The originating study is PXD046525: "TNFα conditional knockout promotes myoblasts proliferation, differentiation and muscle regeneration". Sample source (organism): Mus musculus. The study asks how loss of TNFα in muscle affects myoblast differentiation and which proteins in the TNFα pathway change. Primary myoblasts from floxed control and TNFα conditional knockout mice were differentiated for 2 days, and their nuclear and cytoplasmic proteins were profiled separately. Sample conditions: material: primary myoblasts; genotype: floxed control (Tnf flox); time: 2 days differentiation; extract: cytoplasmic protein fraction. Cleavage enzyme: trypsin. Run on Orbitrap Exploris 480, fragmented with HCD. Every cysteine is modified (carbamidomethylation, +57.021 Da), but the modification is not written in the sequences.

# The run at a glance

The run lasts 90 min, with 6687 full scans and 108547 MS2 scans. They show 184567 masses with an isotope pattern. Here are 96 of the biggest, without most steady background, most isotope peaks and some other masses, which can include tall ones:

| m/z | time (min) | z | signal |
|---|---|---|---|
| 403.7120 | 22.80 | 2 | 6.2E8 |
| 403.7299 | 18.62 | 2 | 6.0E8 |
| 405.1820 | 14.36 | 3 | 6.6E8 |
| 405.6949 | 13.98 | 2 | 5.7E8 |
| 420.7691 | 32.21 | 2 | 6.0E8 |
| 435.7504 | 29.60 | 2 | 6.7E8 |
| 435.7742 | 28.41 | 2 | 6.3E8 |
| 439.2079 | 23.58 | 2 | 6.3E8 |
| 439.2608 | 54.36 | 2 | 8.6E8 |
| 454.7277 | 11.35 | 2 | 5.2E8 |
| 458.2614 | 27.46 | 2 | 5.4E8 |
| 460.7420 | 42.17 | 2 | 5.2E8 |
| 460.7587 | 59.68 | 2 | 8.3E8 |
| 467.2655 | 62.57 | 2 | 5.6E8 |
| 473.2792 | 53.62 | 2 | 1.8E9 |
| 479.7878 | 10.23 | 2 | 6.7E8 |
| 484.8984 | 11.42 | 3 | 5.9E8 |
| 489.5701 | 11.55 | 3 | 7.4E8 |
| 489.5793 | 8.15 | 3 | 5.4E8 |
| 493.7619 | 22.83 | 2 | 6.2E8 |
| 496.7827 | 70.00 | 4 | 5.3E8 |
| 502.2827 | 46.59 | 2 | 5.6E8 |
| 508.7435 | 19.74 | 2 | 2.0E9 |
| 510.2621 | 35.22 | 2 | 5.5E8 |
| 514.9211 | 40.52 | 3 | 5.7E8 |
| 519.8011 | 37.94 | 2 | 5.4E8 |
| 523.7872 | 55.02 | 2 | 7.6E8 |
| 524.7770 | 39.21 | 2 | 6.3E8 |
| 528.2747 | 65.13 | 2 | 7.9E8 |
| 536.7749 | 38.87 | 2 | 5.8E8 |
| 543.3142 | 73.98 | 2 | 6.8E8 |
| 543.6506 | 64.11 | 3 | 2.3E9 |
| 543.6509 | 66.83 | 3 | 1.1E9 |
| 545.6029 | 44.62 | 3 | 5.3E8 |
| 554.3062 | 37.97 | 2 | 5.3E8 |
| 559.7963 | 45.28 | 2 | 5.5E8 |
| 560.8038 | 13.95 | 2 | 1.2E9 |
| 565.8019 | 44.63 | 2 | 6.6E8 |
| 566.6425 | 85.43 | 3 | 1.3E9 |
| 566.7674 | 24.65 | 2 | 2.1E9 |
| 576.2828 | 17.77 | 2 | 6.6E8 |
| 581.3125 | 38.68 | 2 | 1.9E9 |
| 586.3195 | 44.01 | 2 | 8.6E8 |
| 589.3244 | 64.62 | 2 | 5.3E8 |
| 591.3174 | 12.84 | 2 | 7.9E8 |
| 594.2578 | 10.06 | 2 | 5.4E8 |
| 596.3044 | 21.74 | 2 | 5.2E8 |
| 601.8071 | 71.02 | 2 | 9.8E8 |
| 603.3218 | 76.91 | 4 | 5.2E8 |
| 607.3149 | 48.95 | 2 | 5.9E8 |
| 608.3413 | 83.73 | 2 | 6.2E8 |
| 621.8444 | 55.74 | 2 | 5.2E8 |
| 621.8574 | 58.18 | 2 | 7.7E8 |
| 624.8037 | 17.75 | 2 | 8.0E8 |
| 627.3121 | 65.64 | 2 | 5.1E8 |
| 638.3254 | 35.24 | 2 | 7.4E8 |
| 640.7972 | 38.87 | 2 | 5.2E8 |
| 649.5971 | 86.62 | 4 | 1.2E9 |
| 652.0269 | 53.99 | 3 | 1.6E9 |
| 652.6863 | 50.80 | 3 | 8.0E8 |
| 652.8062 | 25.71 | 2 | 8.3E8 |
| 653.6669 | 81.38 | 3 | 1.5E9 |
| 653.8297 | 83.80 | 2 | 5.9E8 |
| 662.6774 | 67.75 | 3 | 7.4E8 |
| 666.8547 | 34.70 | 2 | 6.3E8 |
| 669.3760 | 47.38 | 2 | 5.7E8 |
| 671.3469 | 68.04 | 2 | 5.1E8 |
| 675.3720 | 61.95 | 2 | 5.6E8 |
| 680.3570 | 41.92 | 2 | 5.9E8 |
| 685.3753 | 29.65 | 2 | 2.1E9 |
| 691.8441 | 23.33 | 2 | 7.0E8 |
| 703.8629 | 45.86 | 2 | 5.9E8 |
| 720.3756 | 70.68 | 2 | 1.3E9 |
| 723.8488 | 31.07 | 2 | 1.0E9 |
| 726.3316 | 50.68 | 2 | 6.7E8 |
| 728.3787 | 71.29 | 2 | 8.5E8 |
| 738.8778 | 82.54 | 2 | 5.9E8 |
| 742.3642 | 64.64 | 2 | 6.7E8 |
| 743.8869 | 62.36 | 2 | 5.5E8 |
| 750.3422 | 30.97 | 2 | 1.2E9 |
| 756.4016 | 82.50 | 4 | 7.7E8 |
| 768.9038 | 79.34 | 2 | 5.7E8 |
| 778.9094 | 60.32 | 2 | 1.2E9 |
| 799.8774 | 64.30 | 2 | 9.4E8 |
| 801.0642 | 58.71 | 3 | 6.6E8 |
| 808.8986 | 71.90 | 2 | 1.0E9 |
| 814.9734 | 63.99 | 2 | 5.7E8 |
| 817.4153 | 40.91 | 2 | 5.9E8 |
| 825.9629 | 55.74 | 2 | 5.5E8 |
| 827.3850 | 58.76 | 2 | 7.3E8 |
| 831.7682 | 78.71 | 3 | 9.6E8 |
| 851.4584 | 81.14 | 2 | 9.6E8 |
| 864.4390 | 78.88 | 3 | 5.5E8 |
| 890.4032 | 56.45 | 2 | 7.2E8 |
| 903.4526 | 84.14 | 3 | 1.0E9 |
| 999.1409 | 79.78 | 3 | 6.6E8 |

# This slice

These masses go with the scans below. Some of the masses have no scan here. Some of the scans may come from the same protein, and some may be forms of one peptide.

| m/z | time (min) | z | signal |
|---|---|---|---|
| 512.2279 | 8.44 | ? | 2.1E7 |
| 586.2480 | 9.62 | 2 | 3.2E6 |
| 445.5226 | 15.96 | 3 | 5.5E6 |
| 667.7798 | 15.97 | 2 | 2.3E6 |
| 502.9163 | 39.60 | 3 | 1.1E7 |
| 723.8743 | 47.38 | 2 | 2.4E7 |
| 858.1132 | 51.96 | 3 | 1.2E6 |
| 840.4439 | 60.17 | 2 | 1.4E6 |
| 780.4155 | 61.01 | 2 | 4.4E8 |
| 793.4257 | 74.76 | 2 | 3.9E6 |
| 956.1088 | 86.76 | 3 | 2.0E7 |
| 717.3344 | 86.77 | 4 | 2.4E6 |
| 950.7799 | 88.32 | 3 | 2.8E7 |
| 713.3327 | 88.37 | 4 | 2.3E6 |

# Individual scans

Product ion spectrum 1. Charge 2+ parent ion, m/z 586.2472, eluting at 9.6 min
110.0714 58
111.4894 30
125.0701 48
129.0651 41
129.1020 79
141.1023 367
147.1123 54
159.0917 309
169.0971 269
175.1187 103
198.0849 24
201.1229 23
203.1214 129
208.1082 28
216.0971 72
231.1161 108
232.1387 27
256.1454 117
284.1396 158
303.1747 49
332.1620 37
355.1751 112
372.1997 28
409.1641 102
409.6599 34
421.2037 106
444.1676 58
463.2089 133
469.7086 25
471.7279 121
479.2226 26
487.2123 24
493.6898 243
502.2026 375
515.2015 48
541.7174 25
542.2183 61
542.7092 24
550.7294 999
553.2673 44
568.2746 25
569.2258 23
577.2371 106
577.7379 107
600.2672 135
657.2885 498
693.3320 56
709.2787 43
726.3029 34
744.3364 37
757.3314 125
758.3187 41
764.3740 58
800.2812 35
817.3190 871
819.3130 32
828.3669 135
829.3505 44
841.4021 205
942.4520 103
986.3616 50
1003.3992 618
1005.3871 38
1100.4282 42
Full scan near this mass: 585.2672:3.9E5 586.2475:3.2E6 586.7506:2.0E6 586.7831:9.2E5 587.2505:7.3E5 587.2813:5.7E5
Explained peaks:
ion	m/z
y1 +R	175.1187
y2 +Q	303.1747
y3 +C	463.2089
y4 +H	600.2672
y5 +G	657.2885
y6 +C	817.3190
y6++	409.1641
y7 +W	1003.3992
y7++	502.2026
y8++ +P	550.7294
b2 +AP	169.0971
b3 +W	355.1751
b4 +C	515.2015
y7-NH3++	493.6898
y8-NH3++	542.2183
a2	141.1023
a4	487.2123
parent-H2O++	577.2371
parent-NH3++	577.7379
internal PW-CO	256.1454
internal PW	284.1396
internal PWC	444.1676
immonium H	110.0714
immonium W	159.0917
Proposed peptide: APWCGHCQR
Match confidence: 0.99
Alternatives: none

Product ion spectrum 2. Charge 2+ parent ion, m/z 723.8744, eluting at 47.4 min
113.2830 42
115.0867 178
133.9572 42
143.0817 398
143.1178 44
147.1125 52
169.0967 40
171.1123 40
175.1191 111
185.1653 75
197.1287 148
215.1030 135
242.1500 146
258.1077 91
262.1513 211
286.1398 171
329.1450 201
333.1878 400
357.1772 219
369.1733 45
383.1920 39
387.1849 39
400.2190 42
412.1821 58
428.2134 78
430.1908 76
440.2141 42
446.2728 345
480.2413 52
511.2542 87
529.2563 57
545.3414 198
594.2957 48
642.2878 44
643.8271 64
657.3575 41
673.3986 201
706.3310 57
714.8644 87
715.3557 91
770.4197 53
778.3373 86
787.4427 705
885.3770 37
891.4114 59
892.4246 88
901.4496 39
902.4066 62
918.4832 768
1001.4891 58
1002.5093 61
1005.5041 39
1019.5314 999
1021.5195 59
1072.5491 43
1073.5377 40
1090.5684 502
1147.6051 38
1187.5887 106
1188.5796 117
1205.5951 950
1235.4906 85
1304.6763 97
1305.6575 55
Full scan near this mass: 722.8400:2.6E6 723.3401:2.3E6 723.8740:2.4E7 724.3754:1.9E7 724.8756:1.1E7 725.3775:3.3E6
Explained peaks:
ion	m/z
y1 +R	175.1191
y2 +S	262.1513
y3 +A	333.1878
y4 +L	446.2728
y5 +V	545.3414
y6 +Q	673.3986
y7 +N	787.4427
y8 +M	918.4832
y9 +T	1019.5314
y10 +A	1090.5684
y11 +D	1205.5951
b2 +AA	143.0817
b3 +V	242.1500
b4 +D	357.1772
b5 +A	428.2134
b9	902.4066
y7-NH3	770.4197
y8-NH3	901.4496
y9-NH3	1002.5093
y10-H2O	1072.5491
y10-NH3	1073.5377
y11-H2O	1187.5887
y11-NH3	1188.5796
y11-H2O++	594.2957
y12-H2O++	643.8271
b6-H2O	511.2542
b7-H2O	642.2878
b9-NH3	885.3770
a2	115.0867
a5	400.2190
parent-H2O++	714.8644
parent-NH3++	715.3557
internal AV-CO	143.1178
internal AV	171.1123
internal VD	215.1030
internal AVD	286.1398
internal VDAT	387.1849
Proposed peptide: AAVDATMNQVLASR
Match confidence: 0.99
Alternatives: none

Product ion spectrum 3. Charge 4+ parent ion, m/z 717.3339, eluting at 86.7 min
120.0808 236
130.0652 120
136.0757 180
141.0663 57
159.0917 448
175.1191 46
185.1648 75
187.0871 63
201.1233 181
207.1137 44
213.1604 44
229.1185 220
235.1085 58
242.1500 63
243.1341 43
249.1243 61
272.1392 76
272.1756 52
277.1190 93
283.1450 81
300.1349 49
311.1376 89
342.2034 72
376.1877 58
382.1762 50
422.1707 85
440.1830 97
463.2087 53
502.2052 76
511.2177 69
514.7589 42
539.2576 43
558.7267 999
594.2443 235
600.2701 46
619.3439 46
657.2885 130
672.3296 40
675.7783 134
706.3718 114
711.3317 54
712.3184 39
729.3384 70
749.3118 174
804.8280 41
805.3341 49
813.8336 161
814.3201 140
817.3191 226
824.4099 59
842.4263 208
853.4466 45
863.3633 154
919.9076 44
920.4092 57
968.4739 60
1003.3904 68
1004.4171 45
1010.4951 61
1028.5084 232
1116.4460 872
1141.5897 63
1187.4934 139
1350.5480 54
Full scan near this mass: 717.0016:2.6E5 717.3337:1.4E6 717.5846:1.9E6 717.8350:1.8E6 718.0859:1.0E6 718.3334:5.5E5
Compared with scan 1, this peptide measures about 1694.83 Da heavier. The peaks in common include that scan's y1, y3, y4, y5, y6, y7 and y7++.
Explained peaks:
ion	m/z
y1 +R	175.1191
y3 +CQ	463.2087
y4 +H	600.2701
y5 +G	657.2885
y6 +C	817.3191
y7 +W	1003.3904
y7++	502.2052
y8 +P[Oxidation]	1116.4460
y8++	558.7267
y9 +A	1187.4934
y9++	594.2443
y10 +Y	1350.5480
y10++	675.7783
y11++ +F	749.3118
y12++ +E	813.8336
y13++ +V	863.3633
y14++ +L	919.9076
b2 +EV	229.1185
b3 +I	342.2034
b7	729.3384
b8 +L	842.4263
b9 +W	1028.5084
b10 +L	1141.5897
y12-H2O++	804.8280
b7-H2O	711.3317
b7-NH3	712.3184
b8-H2O	824.4099
b9-H2O	1010.4951
a2	201.1233
internal VI-CO	185.1648
internal YA-CO	207.1137
internal VI	213.1604
internal YA	235.1085
internal IQ	242.1500
internal EF-CO	249.1243
internal P[Oxidation]W-CO	272.1392
internal EF	277.1190
internal FY-CO	283.1450
internal P[Oxidation]W	300.1349
internal FY	311.1376
internal VEF	376.1877
internal FYA	382.1762
internal EFY-H2O	422.1707
internal EFY	440.1830
internal EFYA	511.2177
immonium F	120.0808
immonium Y	136.0757
immonium W	159.0917
y12-H2O++ iso1	805.3341
y14++ iso1	920.4092
Proposed peptide: EVIQSDGLWLVEFYAP[Oxidation]WCGHCQR
Match confidence: 0.90
Alternatives: none

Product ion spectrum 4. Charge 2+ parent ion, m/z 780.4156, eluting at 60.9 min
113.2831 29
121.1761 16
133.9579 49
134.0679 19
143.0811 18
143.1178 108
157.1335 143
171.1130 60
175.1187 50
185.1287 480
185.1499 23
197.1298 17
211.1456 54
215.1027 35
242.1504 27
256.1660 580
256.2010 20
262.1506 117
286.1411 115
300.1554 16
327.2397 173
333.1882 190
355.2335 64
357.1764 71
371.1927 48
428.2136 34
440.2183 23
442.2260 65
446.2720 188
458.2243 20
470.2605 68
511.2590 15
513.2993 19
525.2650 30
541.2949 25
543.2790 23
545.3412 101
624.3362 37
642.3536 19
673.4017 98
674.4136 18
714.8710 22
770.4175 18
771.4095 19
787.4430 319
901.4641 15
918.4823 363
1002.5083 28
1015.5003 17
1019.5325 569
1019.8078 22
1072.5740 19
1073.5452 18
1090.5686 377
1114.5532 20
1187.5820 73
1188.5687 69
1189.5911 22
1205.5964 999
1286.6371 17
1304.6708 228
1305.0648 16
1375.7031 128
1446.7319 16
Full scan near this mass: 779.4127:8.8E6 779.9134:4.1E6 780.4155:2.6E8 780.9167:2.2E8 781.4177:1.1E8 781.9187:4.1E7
Relative to scan 2, this peptide measures about 113.08 Da heavier. Shared peaks include that scan's y4, y5, y6, y7, y8, y9, y10 and y11. Shifted by that mass: that scan's b2 to 256.1660 (b3 here), b3 to 355.2335 (b4 here), b4 to 470.2605 (b5 here), b5 to 541.2949 (b6 here), b9 to 1015.5003 (b10 here).
Explained peaks:
ion	m/z
y1 +R	175.1187
y2 +S	262.1506
y3 +A	333.1882
y4 +L	446.2720
y5 +V	545.3412
y6 +Q	673.4017
y7 +N	787.4430
y8 +M	918.4823
y9 +T	1019.5325
y10 +A	1090.5686
y11 +D	1205.5964
y12 +V	1304.6708
y13 +A	1375.7031
y14 +A	1446.7319
b2 +LA	185.1287
b3 +A	256.1660
b4 +V	355.2335
b5 +D	470.2605
b6 +A	541.2949
b7 +T	642.3536
b10 +MNQ	1015.5003
b11 +V	1114.5532
y7-NH3	770.4175
y8-NH3	901.4641
y9-NH3	1002.5083
y10-NH3	1073.5452
y11-H2O	1187.5820
y11-NH3	1188.5687
y14-H2O++	714.8710
b7-H2O	624.3362
a2	157.1335
a4	327.2397
parent-H2O++	771.4095
internal AA	143.0811
internal AV-CO	143.1178
internal AV	171.1130
internal VD	215.1027
internal AAV	242.1504
internal AVD	286.1411
internal AAVD	357.1764
Proposed peptide: LAAVDATMNQVLASR
Match confidence: 0.99
Alternatives: none

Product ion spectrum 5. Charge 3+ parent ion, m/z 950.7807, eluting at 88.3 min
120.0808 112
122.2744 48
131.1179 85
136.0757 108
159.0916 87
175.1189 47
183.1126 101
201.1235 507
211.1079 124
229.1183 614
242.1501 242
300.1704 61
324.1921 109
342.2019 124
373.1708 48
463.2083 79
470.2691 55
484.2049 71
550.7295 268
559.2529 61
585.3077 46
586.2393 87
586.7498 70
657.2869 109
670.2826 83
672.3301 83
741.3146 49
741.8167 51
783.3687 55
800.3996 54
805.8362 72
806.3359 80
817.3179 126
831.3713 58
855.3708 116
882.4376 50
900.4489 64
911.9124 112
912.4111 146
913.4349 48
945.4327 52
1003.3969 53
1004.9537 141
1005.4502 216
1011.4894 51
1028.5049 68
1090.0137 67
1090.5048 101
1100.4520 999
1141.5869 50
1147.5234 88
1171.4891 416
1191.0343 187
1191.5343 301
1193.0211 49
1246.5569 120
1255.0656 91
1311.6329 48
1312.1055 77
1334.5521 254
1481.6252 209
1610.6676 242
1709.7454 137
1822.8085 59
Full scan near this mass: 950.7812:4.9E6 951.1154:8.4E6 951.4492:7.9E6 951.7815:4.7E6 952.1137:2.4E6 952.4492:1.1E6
Relative to scan 3, this peptide measures about 15.99 Da lighter. Recurring here: scan 3's b3, b9, b10, y1, y3, y5, y6 and y7. Moved by the same mass, divided by the ion's charge: scan 3's y8 to 1100.4520, y8++ to 550.7295, y9 to 1171.4891, y10 to 1334.5521, y11++ to 741.3146.
Explained peaks:
ion	m/z
y1 +R	175.1189
y3 +CQ	463.2083
y5 +GH	657.2869
y6 +C	817.3179
y7 +W	1003.3969
y8 +P	1100.4520
y8++	550.7295
y9 +A	1171.4891
y10 +Y	1334.5521
y11 +F	1481.6252
y11++	741.3146
y12 +E	1610.6676
y12++	805.8362
y13 +V	1709.7454
y13++	855.3708
y14 +L	1822.8085
y14++	911.9124
y15++ +W	1004.9537
y17++ +GL	1090.0137
y18++ +D	1147.5234
y19++ +S	1191.0343
y20++ +Q	1255.0656
b2 +EV	229.1183
b3 +I	342.2019
b9	1028.5049
b10 +L	1141.5869
y20-NH3++	1246.5569
b2-H2O	211.1079
b3-H2O	324.1921
b9-NH3	1011.4894
a2	201.1235
internal IQ	242.1501
internal LW	300.1704
internal SDGL	373.1708
immonium F	120.0808
immonium Y	136.0757
immonium W	159.0916
y11++ iso1	741.8167
y12++ iso1	806.3359
y14++ iso1	912.4111
y15++ iso1	1005.4502
y19++ iso1	1191.5343
Proposed peptide: EVIQSDGLWLVEFYAPWCGHCQR
Match confidence: 0.99
Alternatives: none

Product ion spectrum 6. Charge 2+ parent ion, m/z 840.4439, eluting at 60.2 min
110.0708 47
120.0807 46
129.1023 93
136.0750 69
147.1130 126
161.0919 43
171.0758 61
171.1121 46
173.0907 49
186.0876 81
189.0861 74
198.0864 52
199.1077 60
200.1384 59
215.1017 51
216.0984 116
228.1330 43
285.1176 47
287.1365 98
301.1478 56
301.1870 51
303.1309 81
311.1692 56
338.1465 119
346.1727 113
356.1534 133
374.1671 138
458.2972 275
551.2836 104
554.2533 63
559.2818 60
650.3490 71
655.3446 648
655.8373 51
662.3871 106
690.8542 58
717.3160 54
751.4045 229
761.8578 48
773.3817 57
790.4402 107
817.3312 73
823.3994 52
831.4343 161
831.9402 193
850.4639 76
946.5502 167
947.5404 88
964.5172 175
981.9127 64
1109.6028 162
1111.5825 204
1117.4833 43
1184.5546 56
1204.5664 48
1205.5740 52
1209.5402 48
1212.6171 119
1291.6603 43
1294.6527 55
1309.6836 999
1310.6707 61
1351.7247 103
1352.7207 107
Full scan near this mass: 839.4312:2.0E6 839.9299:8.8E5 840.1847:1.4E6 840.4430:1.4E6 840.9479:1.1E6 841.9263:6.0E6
Explained peaks:
ion	m/z
y1 +K	147.1130
y4 +PTI	458.2972
y6 +GF	662.3871
y7 +Q	790.4402
y9 +GV	946.5502
y10 +Y	1109.6028
b2 +QS	216.0984
y1-H2O	129.1023
b2-H2O	198.0864
b3-H2O	311.1692
b6-NH3	554.2533
b7-NH3	717.3160
b12-H2O	1204.5664
b12-NH3	1205.5740
a3	301.1870
parent-H2O++	831.4343
parent-NH3++	831.9402
internal LGG	228.1330
immonium F	120.0807
immonium Y	136.0750
Proposed peptide: QSLGGQYGVQGFPTIK
Match confidence: 0.99
Alternatives: none

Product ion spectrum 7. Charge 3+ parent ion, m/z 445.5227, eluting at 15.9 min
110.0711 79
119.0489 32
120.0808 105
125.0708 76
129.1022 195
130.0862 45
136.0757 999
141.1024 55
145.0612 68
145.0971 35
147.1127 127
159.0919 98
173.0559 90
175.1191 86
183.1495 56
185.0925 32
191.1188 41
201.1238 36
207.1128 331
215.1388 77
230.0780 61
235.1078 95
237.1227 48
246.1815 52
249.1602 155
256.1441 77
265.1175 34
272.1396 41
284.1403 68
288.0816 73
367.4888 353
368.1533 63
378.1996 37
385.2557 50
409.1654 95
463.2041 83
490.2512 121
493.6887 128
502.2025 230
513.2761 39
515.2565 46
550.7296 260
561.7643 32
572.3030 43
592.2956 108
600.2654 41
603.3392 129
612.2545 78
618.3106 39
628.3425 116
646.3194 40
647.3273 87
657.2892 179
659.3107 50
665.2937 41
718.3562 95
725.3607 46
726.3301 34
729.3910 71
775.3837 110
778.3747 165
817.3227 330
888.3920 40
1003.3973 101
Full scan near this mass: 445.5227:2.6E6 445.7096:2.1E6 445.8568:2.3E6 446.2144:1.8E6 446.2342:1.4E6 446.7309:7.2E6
Compared with scan 1, the neutral mass is about 163.07 Da heavier. Shared peaks include scan 1's y3, y4, y5, y6, y6++, y7, y7++ and y8++.
Explained peaks:
ion	m/z
y1 +R	175.1191
y3 +CQ	463.2041
y4 +H	600.2654
y5 +G	657.2892
y6 +C	817.3227
y6++	409.1654
y7 +W	1003.3973
y7++	502.2025
y8++ +P	550.7296
y8+++	367.4888
b2 +YA	235.1078
y7-NH3++	493.6887
a2	207.1128
internal PW-CO	256.1441
internal PW	284.1403
immonium H	110.0711
immonium Y	136.0757
immonium W	159.0919
Proposed peptide: YAPWCGHCQR
Match confidence: 0.99
Alternatives: none

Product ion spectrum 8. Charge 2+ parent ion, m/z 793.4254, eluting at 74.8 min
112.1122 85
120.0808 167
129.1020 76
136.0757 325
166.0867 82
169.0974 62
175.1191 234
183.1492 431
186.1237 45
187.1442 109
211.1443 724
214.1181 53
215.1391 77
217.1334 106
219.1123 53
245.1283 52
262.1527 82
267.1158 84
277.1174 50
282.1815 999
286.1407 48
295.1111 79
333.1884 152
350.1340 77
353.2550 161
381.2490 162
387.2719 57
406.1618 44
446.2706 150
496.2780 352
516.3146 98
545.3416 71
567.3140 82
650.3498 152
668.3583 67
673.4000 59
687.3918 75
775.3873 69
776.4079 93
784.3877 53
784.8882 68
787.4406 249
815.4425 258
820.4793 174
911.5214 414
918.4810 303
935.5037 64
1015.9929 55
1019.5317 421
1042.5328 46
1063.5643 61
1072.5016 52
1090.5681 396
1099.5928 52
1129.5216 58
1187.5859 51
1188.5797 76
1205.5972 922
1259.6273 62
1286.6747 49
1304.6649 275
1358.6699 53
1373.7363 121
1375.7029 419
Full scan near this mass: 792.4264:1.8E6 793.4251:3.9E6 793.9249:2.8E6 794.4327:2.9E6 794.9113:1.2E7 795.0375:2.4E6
Compared with scan 4, this peptide measures about 26.02 Da heavier. Recurring here: that scan's y6, y7, y8, y9, y10, y11, y12 and y13. Moved by the same mass: scan 4's b2 to 211.1443, b3 to 282.1815, b4 to 381.2490, b5 to 496.2780, b6 to 567.3140.
Explained peaks:
ion	m/z
y1 +R	175.1191
y2 +S	262.1527
y3 +A	333.1884
y4 +L	446.2706
y5 +V	545.3416
y6 +Q	673.4000
y7 +N	787.4406
y8 +M	918.4810
y9 +T	1019.5317
y10 +A	1090.5681
y11 +D	1205.5972
y12 +V	1304.6649
y13 +A	1375.7029
b2 +[Delta:H(2)C(2)]-LA	211.1443
b3 +A	282.1815
b4 +V	381.2490
b5 +D	496.2780
b6 +A	567.3140
b7 +T	668.3583
y11-H2O	1187.5859
y11-NH3	1188.5797
y13-NH3	1358.6699
b7-H2O	650.3498
a1	112.1122
a2	183.1492
a4	353.2550
internal AVD	286.1407
Proposed peptide: [Delta:H(2)C(2)]-LAAVDATMNQVLASR
Match confidence: 0.90
Alternatives: none

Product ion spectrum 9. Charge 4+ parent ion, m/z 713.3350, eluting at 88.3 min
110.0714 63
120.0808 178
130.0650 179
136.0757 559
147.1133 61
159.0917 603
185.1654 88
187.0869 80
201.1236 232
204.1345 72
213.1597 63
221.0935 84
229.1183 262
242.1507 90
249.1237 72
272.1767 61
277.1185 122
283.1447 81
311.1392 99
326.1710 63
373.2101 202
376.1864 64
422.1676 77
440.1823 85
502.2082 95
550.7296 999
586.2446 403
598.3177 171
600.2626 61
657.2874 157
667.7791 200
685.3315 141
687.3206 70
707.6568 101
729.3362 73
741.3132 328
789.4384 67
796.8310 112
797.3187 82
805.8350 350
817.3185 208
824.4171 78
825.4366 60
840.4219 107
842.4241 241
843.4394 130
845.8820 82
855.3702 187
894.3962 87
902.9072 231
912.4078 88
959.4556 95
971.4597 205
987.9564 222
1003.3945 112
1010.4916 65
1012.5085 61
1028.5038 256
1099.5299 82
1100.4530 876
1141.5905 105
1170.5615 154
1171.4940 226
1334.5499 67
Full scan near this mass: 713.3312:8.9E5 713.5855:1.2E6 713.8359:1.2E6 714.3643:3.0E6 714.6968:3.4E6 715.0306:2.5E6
The same neutral mass as scan 5, at another charge and at about the same time. Shared peaks include scan 5's y7, y8, y8++, y9, y10, y11++, y12++ and y13++.
Explained peaks:
ion	m/z
y4	600.2626
y5 +G	657.2874
y6 +C	817.3185
y7 +W	1003.3945
y8 +P	1100.4530
y8++	550.7296
y9 +A	1171.4940
y9++	586.2446
y10 +Y	1334.5499
y10++	667.7791
y11++ +F	741.3132
y12++ +E	805.8350
y13++ +V	855.3702
b2 +EV	229.1183
b7	729.3362
b8 +L	842.4241
b9 +W	1028.5038
b10 +L	1141.5905
y12-H2O++	796.8310
y12-NH3++	797.3187
y14-H2O++	902.9072
b8-H2O	824.4171
b9-H2O	1010.4916
a2	201.1236
internal VI-CO	185.1654
internal VI	213.1597
internal IQ	242.1507
internal EF-CO	249.1237
internal EF	277.1185
internal FY-CO	283.1447
internal FY	311.1392
internal VEF	376.1864
internal EFY-H2O	422.1676
internal EFY	440.1823
immonium H	110.0714
immonium F	120.0808
immonium Y	136.0757
immonium W	159.0917
Proposed peptide: EVIQSDGLWLVEFYAPWCGHCQR
Match confidence: 0.99
Alternatives: none

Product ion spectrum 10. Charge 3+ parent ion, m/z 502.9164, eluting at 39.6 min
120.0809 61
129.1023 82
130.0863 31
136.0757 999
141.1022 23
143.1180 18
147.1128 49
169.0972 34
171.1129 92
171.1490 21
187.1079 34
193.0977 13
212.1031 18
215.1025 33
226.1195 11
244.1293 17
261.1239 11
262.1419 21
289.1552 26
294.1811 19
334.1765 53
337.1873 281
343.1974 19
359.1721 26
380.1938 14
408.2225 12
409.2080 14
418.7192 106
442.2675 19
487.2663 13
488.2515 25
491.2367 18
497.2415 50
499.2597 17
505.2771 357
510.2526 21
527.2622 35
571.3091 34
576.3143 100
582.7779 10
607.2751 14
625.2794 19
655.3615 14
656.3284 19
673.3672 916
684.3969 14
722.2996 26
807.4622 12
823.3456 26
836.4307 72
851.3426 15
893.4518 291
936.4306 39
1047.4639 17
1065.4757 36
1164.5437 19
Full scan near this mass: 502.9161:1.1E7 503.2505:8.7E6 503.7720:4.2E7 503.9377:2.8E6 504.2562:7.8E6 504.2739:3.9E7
Explained peaks:
ion	m/z
y1 +K	147.1128
y2 +D	262.1419
y3 +F	409.2080
y4 +T	510.2526
y5 +D	625.2794
y6 +D[Dehydrated]	722.2996
y7 +T	823.3456
y8 +L	936.4306
y9 +E	1065.4757
y10 +V	1164.5437
y10++	582.7779
b2 +KD	244.1293
b3 +V	343.1974
b4 +V	442.2675
b5 +E	571.3091
b6 +L	684.3969
y1-H2O	129.1023
y1-NH3	130.0863
y5-H2O	607.2751
y9-H2O	1047.4639
b2-H2O	226.1195
parent-NH3+++	497.2415
immonium F	120.0809
Proposed peptide: KDVVELTD[Dehydrated]DTFDK
Match confidence: 0.20
Alternatives: KDVVELT[Dehydrated]DDTFDK (0.15)

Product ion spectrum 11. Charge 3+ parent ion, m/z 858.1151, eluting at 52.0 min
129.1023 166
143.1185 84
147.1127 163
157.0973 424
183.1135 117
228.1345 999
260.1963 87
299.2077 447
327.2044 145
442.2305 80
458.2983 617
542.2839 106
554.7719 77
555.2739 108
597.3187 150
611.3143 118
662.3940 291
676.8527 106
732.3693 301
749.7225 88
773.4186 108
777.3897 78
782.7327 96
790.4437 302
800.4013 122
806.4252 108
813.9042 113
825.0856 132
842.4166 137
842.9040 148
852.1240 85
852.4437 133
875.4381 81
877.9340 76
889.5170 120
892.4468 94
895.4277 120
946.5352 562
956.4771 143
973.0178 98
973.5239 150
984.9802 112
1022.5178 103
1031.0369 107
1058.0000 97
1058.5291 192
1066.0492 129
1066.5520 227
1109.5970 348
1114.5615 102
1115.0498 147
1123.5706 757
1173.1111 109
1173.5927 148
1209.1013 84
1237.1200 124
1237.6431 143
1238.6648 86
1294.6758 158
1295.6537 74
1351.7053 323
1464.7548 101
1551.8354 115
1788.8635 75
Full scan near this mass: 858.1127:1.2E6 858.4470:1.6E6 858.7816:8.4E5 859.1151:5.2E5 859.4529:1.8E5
Relative to scan 6, this peptide measures about 892.45 Da heavier. Recurring here: that scan's y1, y4, y6, y7, y9 and y10.
Explained peaks:
ion	m/z
y1 +K	147.1127
y2 +I	260.1963
y4 +PT	458.2983
y6 +GF	662.3940
y7 +Q	790.4437
y8 +V	889.5170
y9 +G	946.5352
y10 +Y	1109.5970
y11 +Q	1237.6431
y12 +G	1294.6758
y13 +G	1351.7053
y15 +SL	1551.8354
y18++ +KHQ	973.0178
y20++ +AD	1066.0492
y21++ +N[Deamidated]	1123.5706
y22++ +V	1173.1111
y24++ +GA	1237.1200
y24+++	825.0856
b2 +VG	157.0973
b3 +A	228.1345
b4 +V	327.2044
b5 +N[Deamidated]	442.2305
b11++	554.7719
b12++ +L	611.3143
b15++ +GGQ	732.3693
b16++ +Y	813.9042
b17++ +G	842.4166
b21++	1058.0000
y7-NH3	773.4186
y21-H2O++	1114.5615
y21-NH3++	1115.0498
b9-H2O	875.4381
a2	129.1023
a4	299.2077
parent-NH3+++	852.4437
y18++ iso1	973.5239
y20++ iso1	1066.5520
Proposed peptide: VGAVN[Deamidated]ADKHQSLGGQYGVQGFPTIK
Match confidence: 0.99
Alternatives: none

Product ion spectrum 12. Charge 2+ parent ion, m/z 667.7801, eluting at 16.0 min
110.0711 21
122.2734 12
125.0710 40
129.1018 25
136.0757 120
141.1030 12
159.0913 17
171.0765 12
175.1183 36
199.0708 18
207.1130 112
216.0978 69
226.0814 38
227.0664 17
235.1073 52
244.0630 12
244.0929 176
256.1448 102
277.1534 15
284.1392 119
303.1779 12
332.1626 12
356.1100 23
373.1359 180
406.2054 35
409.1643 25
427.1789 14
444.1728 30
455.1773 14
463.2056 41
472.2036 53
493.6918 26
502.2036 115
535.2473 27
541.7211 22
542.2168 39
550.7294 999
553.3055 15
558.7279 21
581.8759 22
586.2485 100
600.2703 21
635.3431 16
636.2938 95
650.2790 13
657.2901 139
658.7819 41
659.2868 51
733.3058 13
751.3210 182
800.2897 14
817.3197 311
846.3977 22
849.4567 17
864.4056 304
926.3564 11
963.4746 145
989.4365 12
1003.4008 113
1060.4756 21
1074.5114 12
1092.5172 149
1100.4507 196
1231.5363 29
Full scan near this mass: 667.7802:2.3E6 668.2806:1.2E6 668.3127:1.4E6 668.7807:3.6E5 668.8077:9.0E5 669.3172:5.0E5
Same neutral mass as scan 7, at another charge and at about the same time. Recurring here: scan 7's y3, y4, y5, y6, y6++, y7, y7++ and y8++.
Explained peaks:
ion	m/z
y1 +R	175.1183
y2 +Q	303.1779
y3 +C	463.2056
y4 +H	600.2703
y5 +G	657.2901
y6 +C	817.3197
y6++	409.1643
y7 +W	1003.4008
y7++	502.2036
y8 +P	1100.4507
y8++	550.7294
y9++ +A	586.2485
b2 +YA	235.1073
b3 +P	332.1626
y6-NH3	800.2897
y7-NH3++	493.6918
y8-NH3++	542.2168
a2	207.1130
internal PW-CO	256.1448
internal PW	284.1392
internal PWC	444.1728
immonium H	110.0711
immonium Y	136.0757
immonium W	159.0913
Proposed peptide: YAPWCGHCQR
Match confidence: 0.99
Alternatives: none

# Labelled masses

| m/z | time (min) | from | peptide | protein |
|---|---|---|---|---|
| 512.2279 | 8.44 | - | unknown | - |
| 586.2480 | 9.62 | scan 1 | APWCGHCQR | Pdia6 (or a close relative) |
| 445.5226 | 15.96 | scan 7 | YAPWCGHCQR | Pdia6 |
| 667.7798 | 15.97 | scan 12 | YAPWCGHCQR | Pdia6 |
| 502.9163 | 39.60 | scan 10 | KDVVELTD[Dehydrated]DTFDK (only a guess) | Pdia6, if the peptide is right |
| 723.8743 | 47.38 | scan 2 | AAVDATMNQVLASR | a variant or close relative of Pdia6 |
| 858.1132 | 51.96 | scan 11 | VGAVN[Deamidated]ADKHQSLGGQYGVQGFPTIK | Pdia6 |
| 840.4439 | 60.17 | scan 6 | QSLGGQYGVQGFPTIK | Pdia6 |
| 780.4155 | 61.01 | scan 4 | LAAVDATMNQVLASR | a variant or close relative of Pdia6 |
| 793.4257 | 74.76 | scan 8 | [Delta:H(2)C(2)]-LAAVDATMNQVLASR | a variant or close relative of Pdia6 |
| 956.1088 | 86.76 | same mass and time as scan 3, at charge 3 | EVIQSDGLWLVEFYAP[Oxidation]WCGHCQR | Pdia6 |
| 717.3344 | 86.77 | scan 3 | EVIQSDGLWLVEFYAP[Oxidation]WCGHCQR | Pdia6 |
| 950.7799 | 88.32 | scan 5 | EVIQSDGLWLVEFYAPWCGHCQR | Pdia6 |
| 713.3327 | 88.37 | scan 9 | EVIQSDGLWLVEFYAPWCGHCQR | Pdia6 |

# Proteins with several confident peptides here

- Scans 1, 2, 3, 4, 5, 6, 7, 8, 9, 11 and 12: 7 peptides of Protein disulfide-isomerase A6 (Pdia6, Q922R8) or of its close relatives. Scan 10 may belong here too.